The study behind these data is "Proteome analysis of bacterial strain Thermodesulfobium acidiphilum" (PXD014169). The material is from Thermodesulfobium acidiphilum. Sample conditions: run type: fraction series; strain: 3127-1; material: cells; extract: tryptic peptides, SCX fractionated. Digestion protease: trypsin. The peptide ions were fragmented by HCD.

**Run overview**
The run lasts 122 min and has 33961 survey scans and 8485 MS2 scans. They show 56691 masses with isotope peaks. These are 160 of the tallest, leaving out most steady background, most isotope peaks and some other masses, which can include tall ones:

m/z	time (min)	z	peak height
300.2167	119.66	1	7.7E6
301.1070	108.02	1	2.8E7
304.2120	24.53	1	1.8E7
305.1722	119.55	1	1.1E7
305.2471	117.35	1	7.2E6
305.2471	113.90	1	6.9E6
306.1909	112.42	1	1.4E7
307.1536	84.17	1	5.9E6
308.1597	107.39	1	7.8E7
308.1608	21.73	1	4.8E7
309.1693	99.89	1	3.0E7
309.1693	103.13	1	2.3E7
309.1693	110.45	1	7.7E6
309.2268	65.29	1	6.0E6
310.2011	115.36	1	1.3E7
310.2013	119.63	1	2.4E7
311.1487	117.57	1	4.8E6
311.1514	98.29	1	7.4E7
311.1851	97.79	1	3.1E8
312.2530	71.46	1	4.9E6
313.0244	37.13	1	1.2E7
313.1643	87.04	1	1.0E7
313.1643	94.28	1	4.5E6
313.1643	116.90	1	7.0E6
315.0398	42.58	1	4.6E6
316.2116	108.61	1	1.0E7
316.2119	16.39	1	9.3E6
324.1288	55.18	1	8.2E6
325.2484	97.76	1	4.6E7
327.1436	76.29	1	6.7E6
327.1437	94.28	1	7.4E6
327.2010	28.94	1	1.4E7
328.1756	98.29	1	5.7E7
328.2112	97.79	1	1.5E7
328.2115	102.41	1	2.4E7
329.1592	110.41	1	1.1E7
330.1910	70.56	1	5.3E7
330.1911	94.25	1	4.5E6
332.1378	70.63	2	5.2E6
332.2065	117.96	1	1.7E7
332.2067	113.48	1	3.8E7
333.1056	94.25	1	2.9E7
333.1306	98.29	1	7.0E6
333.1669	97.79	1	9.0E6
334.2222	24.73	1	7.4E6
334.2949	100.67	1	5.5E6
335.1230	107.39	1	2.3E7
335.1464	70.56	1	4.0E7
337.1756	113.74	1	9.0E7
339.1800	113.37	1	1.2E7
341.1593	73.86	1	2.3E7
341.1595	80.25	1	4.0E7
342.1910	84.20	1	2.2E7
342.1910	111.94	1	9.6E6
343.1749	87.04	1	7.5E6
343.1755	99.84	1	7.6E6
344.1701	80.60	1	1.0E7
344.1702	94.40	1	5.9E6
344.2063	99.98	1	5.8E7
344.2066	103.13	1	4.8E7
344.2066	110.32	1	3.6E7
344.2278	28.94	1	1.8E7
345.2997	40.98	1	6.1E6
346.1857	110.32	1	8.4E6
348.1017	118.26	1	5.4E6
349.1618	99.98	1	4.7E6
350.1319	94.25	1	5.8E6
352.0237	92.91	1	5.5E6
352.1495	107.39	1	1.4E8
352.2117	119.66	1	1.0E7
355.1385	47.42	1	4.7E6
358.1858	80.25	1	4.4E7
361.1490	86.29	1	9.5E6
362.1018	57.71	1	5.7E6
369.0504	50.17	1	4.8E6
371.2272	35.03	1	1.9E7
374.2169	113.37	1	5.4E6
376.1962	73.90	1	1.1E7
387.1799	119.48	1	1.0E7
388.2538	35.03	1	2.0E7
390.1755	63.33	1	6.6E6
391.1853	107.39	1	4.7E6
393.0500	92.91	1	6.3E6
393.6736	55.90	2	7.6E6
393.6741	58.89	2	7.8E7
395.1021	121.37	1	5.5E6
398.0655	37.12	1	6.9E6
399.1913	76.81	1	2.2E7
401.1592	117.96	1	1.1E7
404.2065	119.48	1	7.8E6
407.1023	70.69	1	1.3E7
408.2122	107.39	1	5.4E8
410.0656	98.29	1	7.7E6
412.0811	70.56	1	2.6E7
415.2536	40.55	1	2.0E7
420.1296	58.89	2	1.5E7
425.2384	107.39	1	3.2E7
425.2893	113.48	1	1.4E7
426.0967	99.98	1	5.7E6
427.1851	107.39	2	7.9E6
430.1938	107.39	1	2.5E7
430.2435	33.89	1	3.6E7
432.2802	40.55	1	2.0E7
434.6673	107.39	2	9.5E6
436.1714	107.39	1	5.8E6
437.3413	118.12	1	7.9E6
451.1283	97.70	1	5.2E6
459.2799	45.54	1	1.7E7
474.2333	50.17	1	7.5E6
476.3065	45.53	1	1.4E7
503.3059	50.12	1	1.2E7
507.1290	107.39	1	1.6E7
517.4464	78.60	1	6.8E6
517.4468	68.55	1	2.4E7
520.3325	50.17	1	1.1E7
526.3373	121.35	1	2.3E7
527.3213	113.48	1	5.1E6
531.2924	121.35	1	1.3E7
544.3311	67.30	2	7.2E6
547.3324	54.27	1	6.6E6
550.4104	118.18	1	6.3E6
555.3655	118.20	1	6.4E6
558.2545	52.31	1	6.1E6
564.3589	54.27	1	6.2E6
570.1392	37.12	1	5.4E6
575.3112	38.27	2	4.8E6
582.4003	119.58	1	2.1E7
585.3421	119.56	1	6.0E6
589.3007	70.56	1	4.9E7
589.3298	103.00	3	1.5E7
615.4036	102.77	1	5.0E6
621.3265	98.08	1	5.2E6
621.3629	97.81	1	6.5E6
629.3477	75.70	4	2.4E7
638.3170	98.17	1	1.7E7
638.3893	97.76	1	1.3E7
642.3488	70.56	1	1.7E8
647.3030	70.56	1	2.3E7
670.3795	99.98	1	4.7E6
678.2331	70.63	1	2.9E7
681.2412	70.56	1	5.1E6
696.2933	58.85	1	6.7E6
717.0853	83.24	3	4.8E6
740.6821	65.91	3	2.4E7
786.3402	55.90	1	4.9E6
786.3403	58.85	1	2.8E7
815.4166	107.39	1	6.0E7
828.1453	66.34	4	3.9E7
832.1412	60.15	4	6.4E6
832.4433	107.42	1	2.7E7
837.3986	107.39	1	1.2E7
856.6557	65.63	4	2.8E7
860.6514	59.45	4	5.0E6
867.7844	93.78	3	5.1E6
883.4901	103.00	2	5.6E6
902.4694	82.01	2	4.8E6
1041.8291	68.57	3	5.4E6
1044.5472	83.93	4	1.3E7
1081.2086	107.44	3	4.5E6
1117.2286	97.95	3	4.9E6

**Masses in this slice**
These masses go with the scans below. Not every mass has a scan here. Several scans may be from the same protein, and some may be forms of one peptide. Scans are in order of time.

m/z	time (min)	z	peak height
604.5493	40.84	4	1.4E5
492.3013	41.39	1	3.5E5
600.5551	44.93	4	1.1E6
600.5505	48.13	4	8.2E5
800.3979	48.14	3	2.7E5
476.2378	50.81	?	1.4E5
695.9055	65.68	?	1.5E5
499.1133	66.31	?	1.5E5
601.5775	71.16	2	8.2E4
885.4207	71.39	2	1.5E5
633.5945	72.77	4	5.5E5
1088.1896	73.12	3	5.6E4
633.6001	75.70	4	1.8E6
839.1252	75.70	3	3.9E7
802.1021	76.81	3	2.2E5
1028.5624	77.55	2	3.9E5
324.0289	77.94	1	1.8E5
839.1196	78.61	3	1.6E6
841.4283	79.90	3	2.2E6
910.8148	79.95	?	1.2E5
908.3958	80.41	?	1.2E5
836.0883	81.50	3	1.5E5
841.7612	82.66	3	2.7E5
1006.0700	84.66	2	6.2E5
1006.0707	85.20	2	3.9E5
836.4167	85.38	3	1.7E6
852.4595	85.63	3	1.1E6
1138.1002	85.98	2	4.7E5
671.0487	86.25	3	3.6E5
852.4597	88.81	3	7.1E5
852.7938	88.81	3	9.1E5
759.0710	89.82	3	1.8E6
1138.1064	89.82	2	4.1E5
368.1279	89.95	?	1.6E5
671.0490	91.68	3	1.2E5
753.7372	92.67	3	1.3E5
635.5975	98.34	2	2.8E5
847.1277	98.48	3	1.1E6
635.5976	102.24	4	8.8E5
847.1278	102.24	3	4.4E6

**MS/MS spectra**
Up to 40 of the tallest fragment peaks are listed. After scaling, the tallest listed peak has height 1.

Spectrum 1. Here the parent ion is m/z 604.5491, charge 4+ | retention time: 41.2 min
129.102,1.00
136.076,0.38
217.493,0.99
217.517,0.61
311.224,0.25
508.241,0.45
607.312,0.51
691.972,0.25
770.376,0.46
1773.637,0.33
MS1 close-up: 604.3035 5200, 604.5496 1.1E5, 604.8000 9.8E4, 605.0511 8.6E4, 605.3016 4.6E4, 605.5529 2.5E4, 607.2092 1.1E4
Best hit: LKEEKPGIGFDASN[+0.9840]GTYVDM[+15.9949]VK, 0.60; alternatively anything else, 0.40
From: Chaperonin GroEL (groEL, A0A2R4VY94), if the peptide is right
Annotated peaks: 129.102 y(1)-18; 136.076 immonium Y; 508.241 y(4); 607.312 y(5); 770.376 y(6)

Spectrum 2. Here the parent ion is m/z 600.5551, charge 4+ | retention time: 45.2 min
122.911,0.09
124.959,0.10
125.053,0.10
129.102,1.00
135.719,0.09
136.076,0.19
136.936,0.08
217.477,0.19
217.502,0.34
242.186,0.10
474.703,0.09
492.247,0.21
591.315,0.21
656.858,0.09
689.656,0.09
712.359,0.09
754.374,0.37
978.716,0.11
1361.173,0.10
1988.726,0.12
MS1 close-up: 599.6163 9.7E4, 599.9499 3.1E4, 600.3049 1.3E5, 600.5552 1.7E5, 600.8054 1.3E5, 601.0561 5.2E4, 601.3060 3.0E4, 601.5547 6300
Best hit: LKEEKPGIGFDASNGTYVDMVK isolated at M+1, 0.60; alternatively anything else, 0.40
From: Chaperonin GroEL (groEL, A0A2R4VY94), if the peptide is right
Annotated peaks: 129.102 y(1)-18; 136.076 immonium Y; 242.186 b(2); 492.247 y(4); 591.315 y(5); 754.374 y(6)

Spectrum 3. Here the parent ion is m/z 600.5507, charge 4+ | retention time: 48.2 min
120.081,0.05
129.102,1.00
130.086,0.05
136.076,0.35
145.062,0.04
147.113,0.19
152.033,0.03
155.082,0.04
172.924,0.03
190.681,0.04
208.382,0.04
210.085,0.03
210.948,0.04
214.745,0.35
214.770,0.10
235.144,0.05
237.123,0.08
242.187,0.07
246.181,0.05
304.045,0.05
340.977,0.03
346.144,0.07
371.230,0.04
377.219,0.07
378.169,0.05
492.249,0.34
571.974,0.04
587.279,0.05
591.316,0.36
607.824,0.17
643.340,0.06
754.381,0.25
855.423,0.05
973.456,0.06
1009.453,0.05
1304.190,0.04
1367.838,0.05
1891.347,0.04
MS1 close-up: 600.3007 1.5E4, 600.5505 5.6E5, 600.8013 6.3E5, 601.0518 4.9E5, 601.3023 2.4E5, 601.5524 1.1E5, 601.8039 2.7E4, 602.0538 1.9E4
Best hit: LKEEKPGIGFDASN[+0.9840]GTYVDMVK, 0.90
From: Chaperonin GroEL (groEL, A0A2R4VY94)
Annotated peaks: 120.081 immonium F; 129.102 y(1)-18; 130.086 y(1)-17; 136.076 immonium Y; 147.113 y(1); 155.082 internal-PG; 242.187 b(2); 246.181 y(2); 346.144 internal-VDM; 371.230 b(3); 377.219 y(3); 378.169 internal-YVD; 492.249 y(4); 587.279 internal-PGIGFD; 591.316 y(5); 607.824 b(11)^2; 643.340 b(12)^2; 754.381 y(6); 855.423 y(7)

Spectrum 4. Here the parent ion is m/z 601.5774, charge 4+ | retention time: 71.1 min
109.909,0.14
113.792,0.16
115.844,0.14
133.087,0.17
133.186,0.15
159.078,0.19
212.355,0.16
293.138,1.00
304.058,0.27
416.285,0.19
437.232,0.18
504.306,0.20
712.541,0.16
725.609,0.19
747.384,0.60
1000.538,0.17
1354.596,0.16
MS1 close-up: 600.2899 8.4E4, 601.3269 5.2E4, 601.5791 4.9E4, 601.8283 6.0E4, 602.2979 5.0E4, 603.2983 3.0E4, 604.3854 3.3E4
Best hit: KAM[+15.9949]LQDIAILTGGDVISEDVGLK isolated at M+1, 0.60; alternatively anything else, 0.40
From: Chaperonin GroEL (groEL, A0A2R4VY94), if the peptide is right
Annotated peaks: 416.285 y(4); 747.384 y(7); 1000.538 b(9)

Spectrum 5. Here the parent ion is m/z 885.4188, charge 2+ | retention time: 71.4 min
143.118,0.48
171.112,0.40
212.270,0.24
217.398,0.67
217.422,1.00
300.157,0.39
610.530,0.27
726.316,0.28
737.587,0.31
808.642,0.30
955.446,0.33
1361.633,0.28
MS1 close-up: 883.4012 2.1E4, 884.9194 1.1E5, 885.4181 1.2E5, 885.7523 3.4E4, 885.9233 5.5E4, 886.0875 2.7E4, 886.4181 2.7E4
Best hit: GIETSVDIVEGMEFDK isolated at M+1, 0.60; alternatively anything else, 0.40
From: Chaperonin GroEL (groEL, A0A2R4VY94), if the peptide is right
Annotated peaks: 143.118 a(2); 171.112 b(2); 300.157 b(3); 726.316 y(6)

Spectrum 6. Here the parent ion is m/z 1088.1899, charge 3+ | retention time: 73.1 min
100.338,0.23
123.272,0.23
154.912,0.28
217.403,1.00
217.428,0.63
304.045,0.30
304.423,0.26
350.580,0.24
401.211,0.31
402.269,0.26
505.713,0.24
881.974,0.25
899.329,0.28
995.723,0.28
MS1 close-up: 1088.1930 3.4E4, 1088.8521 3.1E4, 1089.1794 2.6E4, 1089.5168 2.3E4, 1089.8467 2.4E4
Best hit: GIETSVDIVEGM[+15.9949]EFDKGYVSPYLVTDPER isolated at M+1, 0.55; alternatively anything else, 0.45
From: Chaperonin GroEL (groEL, A0A2R4VY94), if the peptide is right
Annotated peaks: 401.211 b(4)

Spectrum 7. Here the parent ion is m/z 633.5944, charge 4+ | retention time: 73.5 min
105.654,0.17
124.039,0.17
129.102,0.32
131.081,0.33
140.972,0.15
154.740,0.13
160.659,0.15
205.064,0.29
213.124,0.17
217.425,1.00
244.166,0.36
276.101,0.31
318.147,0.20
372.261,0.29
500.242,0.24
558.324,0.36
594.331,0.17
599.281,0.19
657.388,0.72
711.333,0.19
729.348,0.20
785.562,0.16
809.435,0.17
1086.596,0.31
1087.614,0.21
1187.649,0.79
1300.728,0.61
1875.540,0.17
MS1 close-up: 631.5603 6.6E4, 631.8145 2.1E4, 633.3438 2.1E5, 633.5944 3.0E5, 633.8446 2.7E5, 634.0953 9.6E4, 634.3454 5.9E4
Best hit: SAVQNAASIAGM[+15.9949]ILTTNTLVADKPK isolated at M+1, 0.90
From: Chaperonin GroEL (groEL, A0A2R4VY94)
Annotated peaks: 129.102 y(1)-18; 131.081 a(2); 205.064 internal-GM[+15.9949]; 244.166 y(2); 276.101 internal-AGM[+15.9949]; 318.147 internal-GM[+15.9949]I; 372.261 y(3); 500.242 b(5); 558.324 y(5); 594.331 y(11)^2; 657.388 y(6); 711.333 b(8)-18; 729.348 b(8); 809.435 y(15)^2; 1086.596 y(10); 1187.649 y(11); 1300.728 y(12)

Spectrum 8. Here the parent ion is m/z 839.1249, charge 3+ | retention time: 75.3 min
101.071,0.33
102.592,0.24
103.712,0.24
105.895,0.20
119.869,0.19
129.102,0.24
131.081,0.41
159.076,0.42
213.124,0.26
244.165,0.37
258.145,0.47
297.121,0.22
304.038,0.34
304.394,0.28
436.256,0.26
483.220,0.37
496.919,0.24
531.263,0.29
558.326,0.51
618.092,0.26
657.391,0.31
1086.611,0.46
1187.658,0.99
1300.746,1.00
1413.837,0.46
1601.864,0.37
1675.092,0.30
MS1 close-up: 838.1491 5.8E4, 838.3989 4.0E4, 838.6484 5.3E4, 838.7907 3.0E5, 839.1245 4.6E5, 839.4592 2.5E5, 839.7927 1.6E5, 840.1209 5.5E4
Best hit: SAVQNAASIAGMILTTNTLVADKPK isolated at M+1, 0.90
From: Chaperonin GroEL (groEL, A0A2R4VY94)
Annotated peaks: 101.071 immonium Q; 129.102 y(1)-18; 131.081 a(2); 159.076 b(2); 244.165 y(2); 258.145 b(3); 483.220 b(5)-17; 558.326 y(5); 657.391 y(6); 1086.611 y(10); 1187.658 y(11); 1300.746 y(12); 1413.837 y(13)

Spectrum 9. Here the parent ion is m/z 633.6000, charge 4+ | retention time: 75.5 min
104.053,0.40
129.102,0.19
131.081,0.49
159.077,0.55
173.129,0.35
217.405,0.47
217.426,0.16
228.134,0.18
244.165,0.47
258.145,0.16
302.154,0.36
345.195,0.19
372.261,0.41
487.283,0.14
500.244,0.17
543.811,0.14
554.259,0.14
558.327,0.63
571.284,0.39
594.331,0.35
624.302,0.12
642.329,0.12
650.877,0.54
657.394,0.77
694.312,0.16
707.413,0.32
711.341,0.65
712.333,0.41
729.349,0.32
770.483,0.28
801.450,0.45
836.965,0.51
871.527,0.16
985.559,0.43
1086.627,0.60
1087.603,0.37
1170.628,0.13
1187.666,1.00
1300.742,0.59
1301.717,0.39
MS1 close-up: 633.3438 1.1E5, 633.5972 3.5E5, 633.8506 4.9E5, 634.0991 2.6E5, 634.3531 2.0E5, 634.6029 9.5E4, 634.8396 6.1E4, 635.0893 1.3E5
Best hit: SAVQNAASIAGM[+15.9949]ILTTNTLVADKPK isolated at M+1, 0.90
From: Chaperonin GroEL (groEL, A0A2R4VY94)
Annotated peaks: 104.053 immonium M; 129.102 y(1)-18; 131.081 a(2); 159.077 b(2); 228.134 internal-VQ; 244.165 y(2); 258.145 b(3); 372.261 y(3); 487.283 y(4); 500.244 b(5); 543.811 y(10)^2; 554.259 b(6)-17; 558.327 y(5); 571.284 b(6); 594.331 y(11)^2; 624.302 b(7)-18; 642.329 b(7); 650.877 y(12)^2; 657.394 y(6); 707.413 y(13)^2; 711.341 b(8)-18; 712.333 b(8)-17; 729.349 b(8); 770.483 y(7); 871.527 y(8); 985.559 y(9); 1086.627 y(10); 1170.628 y(11)-17; 1187.666 y(11); 1300.742 y(12)

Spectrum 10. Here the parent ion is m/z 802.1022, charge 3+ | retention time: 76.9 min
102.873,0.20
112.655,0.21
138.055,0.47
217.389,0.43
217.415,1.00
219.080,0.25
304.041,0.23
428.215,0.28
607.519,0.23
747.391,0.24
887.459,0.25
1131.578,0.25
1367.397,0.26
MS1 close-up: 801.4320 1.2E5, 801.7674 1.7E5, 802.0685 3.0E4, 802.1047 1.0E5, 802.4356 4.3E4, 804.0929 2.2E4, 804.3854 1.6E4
Best hit: KAM[+15.9949]LQDIAILTGGDVISEDVGLK isolated at M+2, 0.60; alternatively anything else, 0.40
From: Chaperonin GroEL (groEL, A0A2R4VY94), if the peptide is right
Annotated peaks: 747.391 y(7); 887.459 b(8); 1131.578 y(11)

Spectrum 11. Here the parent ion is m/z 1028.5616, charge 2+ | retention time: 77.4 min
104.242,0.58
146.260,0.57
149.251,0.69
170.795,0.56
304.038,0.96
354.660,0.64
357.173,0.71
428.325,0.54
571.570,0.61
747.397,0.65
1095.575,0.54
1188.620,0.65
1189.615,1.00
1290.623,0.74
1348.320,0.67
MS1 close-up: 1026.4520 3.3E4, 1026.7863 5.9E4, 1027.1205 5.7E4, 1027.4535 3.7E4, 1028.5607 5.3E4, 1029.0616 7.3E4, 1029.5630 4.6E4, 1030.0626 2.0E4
Best hit: LQDIAILTGGDVISEDVGLK, 0.60; alternatively anything else, 0.40
From: Chaperonin GroEL (groEL, A0A2R4VY94), if the peptide is right
Annotated peaks: 357.173 b(3); 747.397 y(7); 1188.620 y(12)

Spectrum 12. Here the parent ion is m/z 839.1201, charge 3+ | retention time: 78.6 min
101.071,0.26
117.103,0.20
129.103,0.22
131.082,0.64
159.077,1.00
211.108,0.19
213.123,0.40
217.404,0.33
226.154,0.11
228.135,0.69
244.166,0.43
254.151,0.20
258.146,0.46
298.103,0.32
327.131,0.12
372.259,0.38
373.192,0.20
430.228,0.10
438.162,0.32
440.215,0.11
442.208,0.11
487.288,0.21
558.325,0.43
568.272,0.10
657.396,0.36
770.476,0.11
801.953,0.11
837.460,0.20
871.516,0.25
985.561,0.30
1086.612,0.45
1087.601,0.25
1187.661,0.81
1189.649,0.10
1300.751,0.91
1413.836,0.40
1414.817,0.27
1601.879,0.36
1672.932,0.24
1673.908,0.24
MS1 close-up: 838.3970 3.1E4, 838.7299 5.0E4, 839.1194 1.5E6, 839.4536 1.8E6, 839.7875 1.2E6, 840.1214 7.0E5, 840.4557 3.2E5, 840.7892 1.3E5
Best hit: SAVQN[+0.9840]AASIAGMILTTNTLVADKPK, 0.70; alternatively SAVQ[+0.9840]NAASIAGMILTTNTLVADKPK, 0.20
From: Chaperonin GroEL (groEL, A0A2R4VY94)
Annotated peaks, taking the likeliest candidate: 101.071 immonium Q; 129.103 y(1)-18; 131.082 a(2); 159.077 b(2); 226.154 y(2)-18; 228.135 internal-VQ; 244.166 y(2); 258.146 b(3); 372.259 y(3); 373.192 internal-IAGM; 430.228 internal-LTTN; 487.288 y(4); 558.325 y(5); 657.396 y(6); 770.476 y(7); 871.516 y(8); 985.561 y(9); 1086.612 y(10); 1187.661 y(11); 1300.751 y(12); 1413.836 y(13); 1601.879 y(15); 1672.932 y(16)

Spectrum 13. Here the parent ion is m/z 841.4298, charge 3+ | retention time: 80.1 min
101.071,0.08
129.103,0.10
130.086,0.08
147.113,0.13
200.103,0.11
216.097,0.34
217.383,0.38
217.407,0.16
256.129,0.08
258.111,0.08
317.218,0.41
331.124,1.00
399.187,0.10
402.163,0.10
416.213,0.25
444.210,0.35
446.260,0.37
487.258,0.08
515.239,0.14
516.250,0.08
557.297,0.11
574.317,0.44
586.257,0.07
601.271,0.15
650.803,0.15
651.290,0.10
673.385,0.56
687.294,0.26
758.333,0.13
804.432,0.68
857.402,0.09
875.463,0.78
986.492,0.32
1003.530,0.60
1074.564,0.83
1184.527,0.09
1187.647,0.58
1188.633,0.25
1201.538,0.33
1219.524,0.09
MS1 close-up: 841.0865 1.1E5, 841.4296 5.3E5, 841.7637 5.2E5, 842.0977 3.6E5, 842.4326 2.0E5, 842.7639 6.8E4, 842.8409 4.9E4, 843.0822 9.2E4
Best hit: TNDIAGDGTTTATVLAQAM[+15.9949]VQEGLK isolated at M+1, 0.90
From: Chaperonin GroEL (groEL, A0A2R4VY94)
Annotated peaks: 101.071 immonium Q; 129.103 y(1)-18; 130.086 y(1)-17; 147.113 y(1); 200.103 internal-AQ; 216.097 b(2); 317.218 y(3); 331.124 b(3); 416.213 a(4); 444.210 b(4); 446.260 y(4); 515.239 b(5); 557.297 y(5)-17; 574.317 y(5); 673.385 y(6); 687.294 b(7); 1201.538 b(13)-18

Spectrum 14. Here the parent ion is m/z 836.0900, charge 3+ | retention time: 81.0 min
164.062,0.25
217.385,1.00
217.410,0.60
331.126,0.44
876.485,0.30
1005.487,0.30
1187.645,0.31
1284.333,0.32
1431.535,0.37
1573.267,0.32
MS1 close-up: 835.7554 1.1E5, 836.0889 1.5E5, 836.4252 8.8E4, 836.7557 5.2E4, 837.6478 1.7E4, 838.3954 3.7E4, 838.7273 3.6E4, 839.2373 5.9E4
Best hit: TNDIAGDGTTTATVLAQAMVQEGLK isolated at M+1, 0.60; alternatively anything else, 0.40
From: Chaperonin GroEL (groEL, A0A2R4VY94), if the peptide is right
Annotated peaks: 331.126 b(3); 1187.645 y(11)

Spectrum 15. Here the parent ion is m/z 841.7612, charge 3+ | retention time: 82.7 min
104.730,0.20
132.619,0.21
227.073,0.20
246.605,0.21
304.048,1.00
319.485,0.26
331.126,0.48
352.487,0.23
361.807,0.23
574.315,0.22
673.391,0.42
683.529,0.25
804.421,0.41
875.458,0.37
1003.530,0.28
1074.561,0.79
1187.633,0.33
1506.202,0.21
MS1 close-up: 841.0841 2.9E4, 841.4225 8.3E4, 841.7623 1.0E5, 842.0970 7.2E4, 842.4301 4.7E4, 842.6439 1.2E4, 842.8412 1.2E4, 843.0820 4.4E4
Best hit: TNDIAGDGTTTATVLAQAM[+15.9949]VQEGLK isolated at M+2, 0.60; alternatively anything else, 0.40
From: Chaperonin GroEL (groEL, A0A2R4VY94), if the peptide is right
Annotated peaks: 331.126 b(3); 574.315 y(5); 673.391 y(6)

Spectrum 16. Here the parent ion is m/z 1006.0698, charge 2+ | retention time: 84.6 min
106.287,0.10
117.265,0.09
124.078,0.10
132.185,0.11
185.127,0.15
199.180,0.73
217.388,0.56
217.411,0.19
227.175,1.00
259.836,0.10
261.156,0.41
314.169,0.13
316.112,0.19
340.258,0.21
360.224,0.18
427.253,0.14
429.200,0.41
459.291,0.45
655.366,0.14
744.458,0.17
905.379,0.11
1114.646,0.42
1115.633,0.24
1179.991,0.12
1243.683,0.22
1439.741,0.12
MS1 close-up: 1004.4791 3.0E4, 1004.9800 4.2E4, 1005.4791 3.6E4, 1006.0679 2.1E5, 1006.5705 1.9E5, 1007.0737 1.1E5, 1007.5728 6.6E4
Best hit: LIIAEDLEGEALATIVVNK, 0.99
From: Chaperonin GroEL (groEL, A0A2R4VY94)
Annotated peaks: 185.127 internal-IA; 199.180 a(2); 227.175 b(2); 261.156 y(2); 314.169 internal-IAE; 316.112 internal-AED; 340.258 b(3); 360.224 y(3); 427.253 internal-IIAE; 429.200 internal-IAED; 459.291 y(4); 655.366 b(6); 744.458 y(7); 1114.646 y(11); 1243.683 y(12)

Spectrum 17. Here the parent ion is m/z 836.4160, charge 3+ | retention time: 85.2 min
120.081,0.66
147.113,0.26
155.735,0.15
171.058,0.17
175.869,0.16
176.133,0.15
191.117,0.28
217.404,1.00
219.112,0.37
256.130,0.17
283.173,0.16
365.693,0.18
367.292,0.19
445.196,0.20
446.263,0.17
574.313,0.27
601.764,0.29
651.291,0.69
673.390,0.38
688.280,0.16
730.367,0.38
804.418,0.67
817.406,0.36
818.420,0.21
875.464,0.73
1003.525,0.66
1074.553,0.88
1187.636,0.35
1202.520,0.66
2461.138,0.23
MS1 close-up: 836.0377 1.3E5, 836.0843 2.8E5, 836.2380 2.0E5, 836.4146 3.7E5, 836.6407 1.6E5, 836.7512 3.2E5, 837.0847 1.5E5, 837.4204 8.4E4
Best hit: TN[+0.9840]DIAGDGTTTATVLAQAMVQEGLK isolated at M+1, 0.90
From: Chaperonin GroEL (groEL, A0A2R4VY94)
Annotated peaks: 147.113 y(1); 445.196 b(4); 446.263 y(4); 574.313 y(5); 673.390 y(6); 688.280 b(7); 804.418 y(7); 875.464 y(8); 1003.525 y(9); 1074.553 y(10); 1187.636 y(11); 1202.520 b(13)-18

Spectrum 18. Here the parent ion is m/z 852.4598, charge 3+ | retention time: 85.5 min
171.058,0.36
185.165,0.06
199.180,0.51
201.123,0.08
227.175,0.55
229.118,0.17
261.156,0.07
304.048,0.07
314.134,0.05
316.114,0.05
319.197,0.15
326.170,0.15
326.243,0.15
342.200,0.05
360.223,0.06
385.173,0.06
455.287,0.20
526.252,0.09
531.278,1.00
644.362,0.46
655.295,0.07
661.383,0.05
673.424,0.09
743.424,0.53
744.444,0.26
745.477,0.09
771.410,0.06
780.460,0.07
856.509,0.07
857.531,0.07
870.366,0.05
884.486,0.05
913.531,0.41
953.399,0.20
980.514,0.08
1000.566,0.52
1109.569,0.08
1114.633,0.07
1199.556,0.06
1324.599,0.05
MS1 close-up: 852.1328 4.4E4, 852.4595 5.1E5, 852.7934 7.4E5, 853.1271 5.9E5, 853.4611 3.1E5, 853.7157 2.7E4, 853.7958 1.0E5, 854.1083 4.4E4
Best hit: none found

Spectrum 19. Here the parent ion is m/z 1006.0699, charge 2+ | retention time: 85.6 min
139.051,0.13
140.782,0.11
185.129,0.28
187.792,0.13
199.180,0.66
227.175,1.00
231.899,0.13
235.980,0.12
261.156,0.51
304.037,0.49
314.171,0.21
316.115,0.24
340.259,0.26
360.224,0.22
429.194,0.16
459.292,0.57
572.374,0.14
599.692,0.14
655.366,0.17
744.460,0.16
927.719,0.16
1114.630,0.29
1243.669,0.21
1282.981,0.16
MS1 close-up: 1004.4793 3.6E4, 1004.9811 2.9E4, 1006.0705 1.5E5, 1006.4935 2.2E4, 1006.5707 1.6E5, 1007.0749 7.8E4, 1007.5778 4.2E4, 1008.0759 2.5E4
The same precursor as scan 16. Shared peaks include that scan's b(2), b(3), b(6), y(2), y(3), y(4) and y(7).
Best hit: LIIAEDLEGEALATIVVNK, 0.99
From: Chaperonin GroEL (groEL, A0A2R4VY94)
Annotated peaks: 185.129 internal-IA; 199.180 a(2); 227.175 b(2); 261.156 y(2); 314.171 internal-IAE; 316.115 internal-AED; 340.259 b(3); 360.224 y(3); 429.194 internal-IAED; 459.292 y(4); 572.374 y(5); 655.366 b(6); 744.460 y(7)

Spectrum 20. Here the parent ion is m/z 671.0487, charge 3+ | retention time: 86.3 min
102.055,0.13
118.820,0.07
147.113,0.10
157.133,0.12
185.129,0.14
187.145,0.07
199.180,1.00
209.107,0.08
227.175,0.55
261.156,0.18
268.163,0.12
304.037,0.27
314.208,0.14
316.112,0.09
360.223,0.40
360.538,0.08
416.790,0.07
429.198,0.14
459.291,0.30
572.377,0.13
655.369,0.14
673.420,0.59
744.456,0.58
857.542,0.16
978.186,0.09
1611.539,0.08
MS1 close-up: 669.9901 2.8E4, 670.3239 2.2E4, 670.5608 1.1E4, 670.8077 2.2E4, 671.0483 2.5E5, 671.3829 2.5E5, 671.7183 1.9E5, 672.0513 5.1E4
Same neutral mass as scan 16, at another charge, but 2 min later. The peaks in common include scan 16's b(2), b(6), y(2), y(3), y(4) and y(7).
Best hit: LIIAEDLEGEALATIVVNK, 0.99
From: Chaperonin GroEL (groEL, A0A2R4VY94)
Annotated peaks: 102.055 immonium E; 147.113 y(1); 157.133 internal-IA-28; 185.129 internal-IA; 199.180 a(2); 227.175 b(2); 261.156 y(2); 314.208 internal-TIV; 316.112 internal-AED; 360.223 y(3); 429.198 internal-IAED; 459.291 y(4); 572.377 y(5); 655.369 b(6); 673.420 y(6); 744.456 y(7); 857.542 y(8)

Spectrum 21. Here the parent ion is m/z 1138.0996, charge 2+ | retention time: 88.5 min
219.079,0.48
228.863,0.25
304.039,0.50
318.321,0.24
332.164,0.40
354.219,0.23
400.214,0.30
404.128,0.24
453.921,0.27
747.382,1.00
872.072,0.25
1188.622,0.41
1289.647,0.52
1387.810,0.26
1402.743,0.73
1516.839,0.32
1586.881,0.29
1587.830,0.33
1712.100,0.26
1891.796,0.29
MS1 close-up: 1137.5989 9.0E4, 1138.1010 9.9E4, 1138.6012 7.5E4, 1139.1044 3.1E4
Best hit: AM[+15.9949]LQDIAILTGGDVISEDVGLK isolated at M+1, 0.90
From: Chaperonin GroEL (groEL, A0A2R4VY94)
Annotated peaks: 219.079 b(2); 332.164 b(3); 747.382 y(7); 1188.622 y(12); 1289.647 y(13); 1402.743 y(14); 1586.881 y(16)

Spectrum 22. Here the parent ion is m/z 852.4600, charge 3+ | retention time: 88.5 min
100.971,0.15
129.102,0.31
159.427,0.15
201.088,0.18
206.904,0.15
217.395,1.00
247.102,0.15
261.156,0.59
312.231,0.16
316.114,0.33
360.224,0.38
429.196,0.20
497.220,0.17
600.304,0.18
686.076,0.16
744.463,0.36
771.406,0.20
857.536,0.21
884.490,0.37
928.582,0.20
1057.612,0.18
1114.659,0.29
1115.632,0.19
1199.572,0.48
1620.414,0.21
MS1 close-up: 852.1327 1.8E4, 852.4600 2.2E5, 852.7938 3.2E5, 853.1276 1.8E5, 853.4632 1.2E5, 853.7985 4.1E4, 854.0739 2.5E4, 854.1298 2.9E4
Relative to scan 19, the neutral mass is about 544.23 Da heavier. Recurring here: that scan's y(2), y(3) and y(7). Shifted by that mass: that scan's b(2) to 771.406 (b(7) here), b(3) to 884.490 (b(8) here).
Best hit: N[+0.9840]GKPM[+15.9949]LIIAEDLEGEALATIVVNK, 0.80; alternatively anything else, 0.20
From: Chaperonin GroEL (groEL, A0A2R4VY94), if the peptide is right
Annotated peaks: 129.102 y(1)-18; 201.088 internal-AE; 261.156 y(2); 312.231 internal-IVV; 316.114 internal-AED; 360.224 y(3); 429.196 internal-IAED; 600.304 b(11)^2; 744.463 y(7); 771.406 b(7); 884.490 b(8); 928.582 y(9)

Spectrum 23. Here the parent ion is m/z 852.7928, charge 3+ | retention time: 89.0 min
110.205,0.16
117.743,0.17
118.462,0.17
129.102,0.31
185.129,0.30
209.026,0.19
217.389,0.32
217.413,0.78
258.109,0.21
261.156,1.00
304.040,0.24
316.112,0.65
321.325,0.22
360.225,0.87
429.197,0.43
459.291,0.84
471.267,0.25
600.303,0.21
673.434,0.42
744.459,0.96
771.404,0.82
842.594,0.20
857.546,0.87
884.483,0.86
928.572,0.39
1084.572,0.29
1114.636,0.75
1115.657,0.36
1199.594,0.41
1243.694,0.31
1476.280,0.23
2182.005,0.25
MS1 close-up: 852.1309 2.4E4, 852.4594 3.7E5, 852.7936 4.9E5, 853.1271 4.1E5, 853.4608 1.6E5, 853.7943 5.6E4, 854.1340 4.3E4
Best hit: N[+0.9840]GKPM[+15.9949]LIIAEDLEGEALATIVVNK isolated at M+1, 0.90
From: Chaperonin GroEL (groEL, A0A2R4VY94)
Annotated peaks: 129.102 y(1)-18; 185.129 internal-IA; 258.109 internal-GEA; 261.156 y(2); 316.112 internal-AED; 360.225 y(3); 429.197 internal-IAED; 459.291 y(4); 471.267 internal-PM[+15.9949]LI; 600.303 b(11)^2; 673.434 y(6); 744.459 y(7); 771.404 b(7); 857.546 y(8); 884.483 b(8); 928.572 y(9); 1084.572 b(10); 1114.636 y(11); 1199.594 b(11); 1243.694 y(12)

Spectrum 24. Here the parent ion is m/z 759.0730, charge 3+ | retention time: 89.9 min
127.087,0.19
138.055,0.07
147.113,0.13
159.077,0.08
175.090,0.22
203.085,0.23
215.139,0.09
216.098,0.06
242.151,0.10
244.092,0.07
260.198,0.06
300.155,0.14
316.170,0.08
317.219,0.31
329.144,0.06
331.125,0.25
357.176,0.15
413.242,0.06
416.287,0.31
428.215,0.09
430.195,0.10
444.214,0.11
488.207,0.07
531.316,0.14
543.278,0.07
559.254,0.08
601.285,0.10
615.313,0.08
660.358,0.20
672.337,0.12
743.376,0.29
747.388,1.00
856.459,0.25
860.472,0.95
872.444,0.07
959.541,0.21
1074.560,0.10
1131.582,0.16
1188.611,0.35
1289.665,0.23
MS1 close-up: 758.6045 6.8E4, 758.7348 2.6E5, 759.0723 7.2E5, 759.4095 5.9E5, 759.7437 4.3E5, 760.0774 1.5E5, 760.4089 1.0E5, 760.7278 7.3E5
Best hit: AM[+15.9949]LQDIAILTGGDVISEDVGLK isolated at M+1, 0.90
From: Chaperonin GroEL (groEL, A0A2R4VY94)
Annotated peaks: 147.113 y(1); 159.077 internal-TG; 215.139 internal-LT; 216.098 internal-TGG; 242.151 internal-LQ; 244.092 internal-QD; 260.198 y(2); 300.155 internal-DIA; 317.219 y(3); 329.144 internal-GGDV; 331.125 internal-TGGD; 357.176 internal-LQD; 413.242 internal-DIAI; 416.287 y(4); 428.215 internal-QDIA; 531.316 y(5); 660.358 y(6); 747.388 y(7); 860.472 y(8); 959.541 y(9); 1074.560 y(10); 1131.582 y(11); 1188.611 y(12); 1289.665 y(13)

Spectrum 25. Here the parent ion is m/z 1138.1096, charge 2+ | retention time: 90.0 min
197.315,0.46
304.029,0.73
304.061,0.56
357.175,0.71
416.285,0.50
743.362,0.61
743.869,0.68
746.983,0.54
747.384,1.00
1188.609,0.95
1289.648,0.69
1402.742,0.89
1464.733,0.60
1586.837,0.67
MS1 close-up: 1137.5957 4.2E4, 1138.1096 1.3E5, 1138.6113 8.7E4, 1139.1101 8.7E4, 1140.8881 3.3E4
Best hit: AM[+15.9949]LQDIAILTGGDVISEDVGLK isolated at M+1, 0.90
From: Chaperonin GroEL (groEL, A0A2R4VY94)
Annotated peaks: 357.175 internal-LQD; 416.285 y(4); 747.384 y(7); 1188.609 y(12); 1289.648 y(13); 1402.742 y(14); 1586.837 y(16)

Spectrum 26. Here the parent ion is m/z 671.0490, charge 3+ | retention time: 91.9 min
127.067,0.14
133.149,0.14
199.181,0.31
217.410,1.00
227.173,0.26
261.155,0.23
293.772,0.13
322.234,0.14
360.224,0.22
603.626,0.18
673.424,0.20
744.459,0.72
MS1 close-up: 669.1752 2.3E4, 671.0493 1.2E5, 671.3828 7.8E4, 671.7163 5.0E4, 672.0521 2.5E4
The same neutral mass as scan 19, in a different charge state, but 6 min later. Shared peaks include scan 19's b(2), y(2), y(3) and y(7).
Best hit: LIIAEDLEGEALATIVVNK, 0.90
From: Chaperonin GroEL (groEL, A0A2R4VY94)
Annotated peaks: 199.181 a(2); 227.173 b(2); 261.155 y(2); 360.224 y(3); 673.424 y(6); 744.459 y(7)

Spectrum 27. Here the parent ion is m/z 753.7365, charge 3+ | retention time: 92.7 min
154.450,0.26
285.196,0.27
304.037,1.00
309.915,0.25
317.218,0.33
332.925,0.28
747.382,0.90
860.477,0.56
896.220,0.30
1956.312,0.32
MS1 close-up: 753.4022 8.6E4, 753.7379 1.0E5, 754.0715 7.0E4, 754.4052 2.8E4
Best hit: AMLQDIAILTGGDVISEDVGLK isolated at M+1, 0.60; alternatively anything else, 0.40
From: Chaperonin GroEL (groEL, A0A2R4VY94), if the peptide is right
Annotated peaks: 317.218 y(3); 747.382 y(7); 860.477 y(8)

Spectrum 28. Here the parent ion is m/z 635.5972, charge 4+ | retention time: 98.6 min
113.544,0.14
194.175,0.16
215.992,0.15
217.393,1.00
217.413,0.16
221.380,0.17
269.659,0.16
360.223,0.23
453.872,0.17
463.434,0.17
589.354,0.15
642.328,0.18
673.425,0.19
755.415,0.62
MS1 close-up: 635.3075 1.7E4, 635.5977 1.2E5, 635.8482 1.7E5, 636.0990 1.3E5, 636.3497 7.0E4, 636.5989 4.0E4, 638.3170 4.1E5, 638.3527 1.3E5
Relative to scan 26, the neutral mass is about 528.23 Da heavier. The peaks in common include that scan's y(3) and y(6). Moved by the same mass: scan 26's b(2) to 755.415 (b(7) here).
Best hit: N[+0.9840]GKPMLIIAEDLEGEALATIVVNK, 0.50; alternatively anything else, 0.50
From: Chaperonin GroEL (groEL, A0A2R4VY94), if the peptide is right
Annotated peaks: 360.223 y(3); 642.328 b(6); 673.425 y(6); 755.415 b(7)

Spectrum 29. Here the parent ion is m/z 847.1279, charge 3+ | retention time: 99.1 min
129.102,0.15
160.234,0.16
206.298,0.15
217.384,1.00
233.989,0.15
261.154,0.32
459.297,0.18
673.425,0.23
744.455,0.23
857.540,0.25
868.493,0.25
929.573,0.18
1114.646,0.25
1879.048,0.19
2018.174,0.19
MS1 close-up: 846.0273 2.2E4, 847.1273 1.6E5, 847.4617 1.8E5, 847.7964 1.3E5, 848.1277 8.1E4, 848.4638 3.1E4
Relative to scan 19, the neutral mass is about 528.24 Da heavier. Shared peaks include scan 19's y(2), y(4) and y(7). Moved by the same mass: that scan's b(3) to 868.493 (b(8) here).
Best hit: N[+0.9840]GKPMLIIAEDLEGEALATIVVNK, 0.90
From: Chaperonin GroEL (groEL, A0A2R4VY94)
Annotated peaks: 129.102 y(1)-18; 261.154 y(2); 459.297 y(4); 673.425 y(6); 744.455 y(7); 857.540 y(8); 868.493 b(8); 1114.646 y(11)

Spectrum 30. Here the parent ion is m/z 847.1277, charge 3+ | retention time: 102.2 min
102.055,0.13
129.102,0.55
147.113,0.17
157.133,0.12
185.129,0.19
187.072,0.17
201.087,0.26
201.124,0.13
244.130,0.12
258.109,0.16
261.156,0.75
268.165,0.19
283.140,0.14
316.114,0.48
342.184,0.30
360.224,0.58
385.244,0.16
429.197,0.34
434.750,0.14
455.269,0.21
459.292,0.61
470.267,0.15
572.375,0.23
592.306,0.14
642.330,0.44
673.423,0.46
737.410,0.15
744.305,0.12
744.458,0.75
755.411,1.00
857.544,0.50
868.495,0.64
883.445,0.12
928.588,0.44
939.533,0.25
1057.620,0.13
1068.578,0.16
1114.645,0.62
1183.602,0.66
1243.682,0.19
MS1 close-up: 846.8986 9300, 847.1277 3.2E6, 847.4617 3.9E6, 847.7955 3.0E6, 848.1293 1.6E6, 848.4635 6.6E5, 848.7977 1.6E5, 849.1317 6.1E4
Same precursor as scan 29, but 3 min later. Recurring here: scan 29's b(8), y(2), y(4), y(6), y(7), y(8) and y(11).
Best hit: N[+0.9840]GKPMLIIAEDLEGEALATIVVNK, 0.95
From: Chaperonin GroEL (groEL, A0A2R4VY94)
Annotated peaks: 102.055 immonium E; 129.102 y(1)-18; 147.113 y(1); 157.133 internal-IA-28; 185.129 internal-IA; 187.072 internal-EG; 201.087 internal-AE; 244.130 y(2)-17; 258.109 internal-GEA; 261.156 y(2); 283.140 b(3)-18; 316.114 internal-AED; 342.184 internal-PML; 360.224 y(3); 385.244 internal-ATIV; 429.197 internal-IAED; 434.750 b(8)^2; 455.269 internal-PMLI; 459.292 y(4); 470.267 b(9)^2; 572.375 y(5); 592.306 b(11)^2; 642.330 b(6); 673.423 y(6); 744.458 y(7); 755.411 b(7); 857.544 y(8); 868.495 b(8); 928.588 y(9); 939.533 b(9); 1057.620 y(10); 1068.578 b(10); 1114.645 y(11); 1183.602 b(11); 1243.682 y(12)

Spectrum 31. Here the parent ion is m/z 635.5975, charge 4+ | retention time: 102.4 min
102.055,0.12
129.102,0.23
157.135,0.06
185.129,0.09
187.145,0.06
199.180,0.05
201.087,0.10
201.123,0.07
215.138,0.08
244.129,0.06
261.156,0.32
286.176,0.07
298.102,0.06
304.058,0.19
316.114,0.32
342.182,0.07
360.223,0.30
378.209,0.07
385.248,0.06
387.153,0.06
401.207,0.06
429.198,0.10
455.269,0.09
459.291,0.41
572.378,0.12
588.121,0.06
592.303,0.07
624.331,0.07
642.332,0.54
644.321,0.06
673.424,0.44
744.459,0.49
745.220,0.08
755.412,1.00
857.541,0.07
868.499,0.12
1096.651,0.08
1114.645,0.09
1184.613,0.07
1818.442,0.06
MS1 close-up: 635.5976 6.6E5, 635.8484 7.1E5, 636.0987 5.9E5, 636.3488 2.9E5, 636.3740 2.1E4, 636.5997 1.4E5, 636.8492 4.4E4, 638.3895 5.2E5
The same neutral mass as scan 30, in a different charge state and at about the same time. The peaks in common include scan 30's y(2), y(3), y(4), y(5), y(6), y(7), y(8) and y(11).
Best hit: N[+0.9840]GKPMLIIAEDLEGEALATIVVNK, 0.90
From: Chaperonin GroEL (groEL, A0A2R4VY94)
Annotated peaks: 102.055 immonium E; 129.102 y(1)-18; 157.135 internal-IA-28; 185.129 internal-IA; 187.145 internal-TI-28; 201.087 internal-AE; 215.138 internal-TI; 244.129 y(2)-17; 261.156 y(2); 286.176 internal-LAT; 298.102 internal-AED-18; 316.114 internal-AED; 342.182 internal-PML; 360.223 y(3); 378.209 b(7)^2; 387.153 internal-EGEA; 429.198 internal-IAED; 455.269 internal-PMLI; 459.291 y(4); 572.378 y(5); 592.303 b(11)^2; 642.332 b(6); 673.424 y(6); 744.459 y(7); 755.412 b(7); 857.541 y(8); 868.499 b(8); 1114.645 y(11)

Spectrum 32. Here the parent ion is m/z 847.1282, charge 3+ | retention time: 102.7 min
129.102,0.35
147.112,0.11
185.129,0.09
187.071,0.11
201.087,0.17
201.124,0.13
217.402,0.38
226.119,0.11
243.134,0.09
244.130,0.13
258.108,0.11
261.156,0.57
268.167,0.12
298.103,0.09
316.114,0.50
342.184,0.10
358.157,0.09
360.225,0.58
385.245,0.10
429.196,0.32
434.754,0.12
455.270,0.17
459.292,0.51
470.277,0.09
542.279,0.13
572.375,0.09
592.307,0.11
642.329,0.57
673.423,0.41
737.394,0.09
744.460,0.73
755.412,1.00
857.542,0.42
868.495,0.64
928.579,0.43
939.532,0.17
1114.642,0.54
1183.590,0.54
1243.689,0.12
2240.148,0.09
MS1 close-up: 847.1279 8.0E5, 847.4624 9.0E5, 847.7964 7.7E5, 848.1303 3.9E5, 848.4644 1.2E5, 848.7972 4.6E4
Same precursor as scan 29, but 4 min later. Shared peaks include that scan's b(8), y(2), y(4), y(6), y(7), y(8) and y(11).
Best hit: N[+0.9840]GKPMLIIAEDLEGEALATIVVNK, 0.95
From: Chaperonin GroEL (groEL, A0A2R4VY94)
Annotated peaks: 129.102 y(1)-18; 147.112 y(1); 185.129 internal-IA; 187.071 internal-EG; 201.087 internal-AE; 243.134 internal-LE; 244.130 y(2)-17; 258.108 internal-GEA; 261.156 y(2); 298.103 internal-AED-18; 316.114 internal-AED; 342.184 internal-PML; 358.157 internal-EDL; 360.225 y(3); 385.245 internal-ATIV; 429.196 internal-IAED; 434.754 b(8)^2; 455.270 internal-PMLI; 459.292 y(4); 470.277 internal-KPML; 572.375 y(5); 592.307 b(11)^2; 642.329 b(6); 673.423 y(6); 737.394 b(7)-18; 744.460 y(7); 755.412 b(7); 857.542 y(8); 868.495 b(8); 928.579 y(9); 939.532 b(9); 1114.642 y(11); 1183.590 b(11); 1243.689 y(12)

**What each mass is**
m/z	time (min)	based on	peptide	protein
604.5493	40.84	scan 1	LKEEKPGIGFDASN[+0.9840]GTYVDM[+15.9949]VK (uncertain)	groEL, if the peptide is right
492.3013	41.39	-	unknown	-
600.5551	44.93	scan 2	LKEEKPGIGFDASNGTYVDMVK isolated at M+1 (uncertain)	groEL, if the peptide is right
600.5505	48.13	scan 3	LKEEKPGIGFDASN[+0.9840]GTYVDMVK	groEL
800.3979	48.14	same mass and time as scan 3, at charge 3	LKEEKPGIGFDASN[+0.9840]GTYVDMVK	groEL
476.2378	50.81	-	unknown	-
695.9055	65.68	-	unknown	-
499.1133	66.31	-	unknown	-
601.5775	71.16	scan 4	KAM[+15.9949]LQDIAILTGGDVISEDVGLK isolated at M+1 (uncertain)	groEL, if the peptide is right
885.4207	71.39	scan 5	GIETSVDIVEGMEFDK isolated at M+1 (uncertain)	groEL, if the peptide is right
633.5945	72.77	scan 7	SAVQNAASIAGM[+15.9949]ILTTNTLVADKPK isolated at M+1	groEL
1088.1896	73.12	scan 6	GIETSVDIVEGM[+15.9949]EFDKGYVSPYLVTDPER isolated at M+1 (uncertain)	groEL, if the peptide is right
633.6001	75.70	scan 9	SAVQNAASIAGM[+15.9949]ILTTNTLVADKPK isolated at M+1	groEL
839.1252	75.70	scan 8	SAVQNAASIAGMILTTNTLVADKPK isolated at M+1	groEL
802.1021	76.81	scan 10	KAM[+15.9949]LQDIAILTGGDVISEDVGLK isolated at M+2 (uncertain)	groEL, if the peptide is right
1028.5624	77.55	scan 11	LQDIAILTGGDVISEDVGLK (uncertain)	groEL, if the peptide is right
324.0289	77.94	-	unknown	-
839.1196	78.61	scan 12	SAVQN[+0.9840]AASIAGMILTTNTLVADKPK (uncertain)	groEL
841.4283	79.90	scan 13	TNDIAGDGTTTATVLAQAM[+15.9949]VQEGLK isolated at M+1	groEL
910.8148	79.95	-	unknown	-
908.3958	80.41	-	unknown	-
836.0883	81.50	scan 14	TNDIAGDGTTTATVLAQAMVQEGLK isolated at M+1 (uncertain)	groEL, if the peptide is right
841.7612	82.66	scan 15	TNDIAGDGTTTATVLAQAM[+15.9949]VQEGLK isolated at M+2 (uncertain)	groEL, if the peptide is right
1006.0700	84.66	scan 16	LIIAEDLEGEALATIVVNK	groEL
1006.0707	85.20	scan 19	LIIAEDLEGEALATIVVNK	groEL
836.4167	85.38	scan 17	TN[+0.9840]DIAGDGTTTATVLAQAMVQEGLK isolated at M+1	groEL
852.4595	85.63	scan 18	unknown	-
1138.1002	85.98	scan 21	AM[+15.9949]LQDIAILTGGDVISEDVGLK isolated at M+1	groEL
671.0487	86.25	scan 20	LIIAEDLEGEALATIVVNK	groEL
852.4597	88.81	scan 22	N[+0.9840]GKPM[+15.9949]LIIAEDLEGEALATIVVNK (uncertain)	groEL, if the peptide is right
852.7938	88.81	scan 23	N[+0.9840]GKPM[+15.9949]LIIAEDLEGEALATIVVNK isolated at M+1	groEL
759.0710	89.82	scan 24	AM[+15.9949]LQDIAILTGGDVISEDVGLK isolated at M+1	groEL
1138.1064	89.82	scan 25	AM[+15.9949]LQDIAILTGGDVISEDVGLK isolated at M+1	groEL
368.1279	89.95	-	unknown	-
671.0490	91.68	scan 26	LIIAEDLEGEALATIVVNK	groEL
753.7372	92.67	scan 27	AMLQDIAILTGGDVISEDVGLK isolated at M+1 (uncertain)	groEL, if the peptide is right
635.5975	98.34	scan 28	N[+0.9840]GKPMLIIAEDLEGEALATIVVNK (uncertain)	groEL, if the peptide is right
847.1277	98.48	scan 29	N[+0.9840]GKPMLIIAEDLEGEALATIVVNK	groEL
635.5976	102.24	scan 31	N[+0.9840]GKPMLIIAEDLEGEALATIVVNK	groEL
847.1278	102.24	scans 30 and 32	N[+0.9840]GKPMLIIAEDLEGEALATIVVNK	groEL

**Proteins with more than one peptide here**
- Scans 3, 7, 8, 9, 12, 13, 16, 17, 19, 20, 21, 23, 24, 25, 26, 29, 30, 31 and 32: 6 peptides of Chaperonin GroEL (groEL, A0A2R4VY94). These scans cover residues 81-105, 242-265, 286-307, 467-488 and 500-524 of its 544 residues. Scans 1, 2, 4, 5, 6, 10, 11, 14, 15, 22, 27 and 28 may belong here too.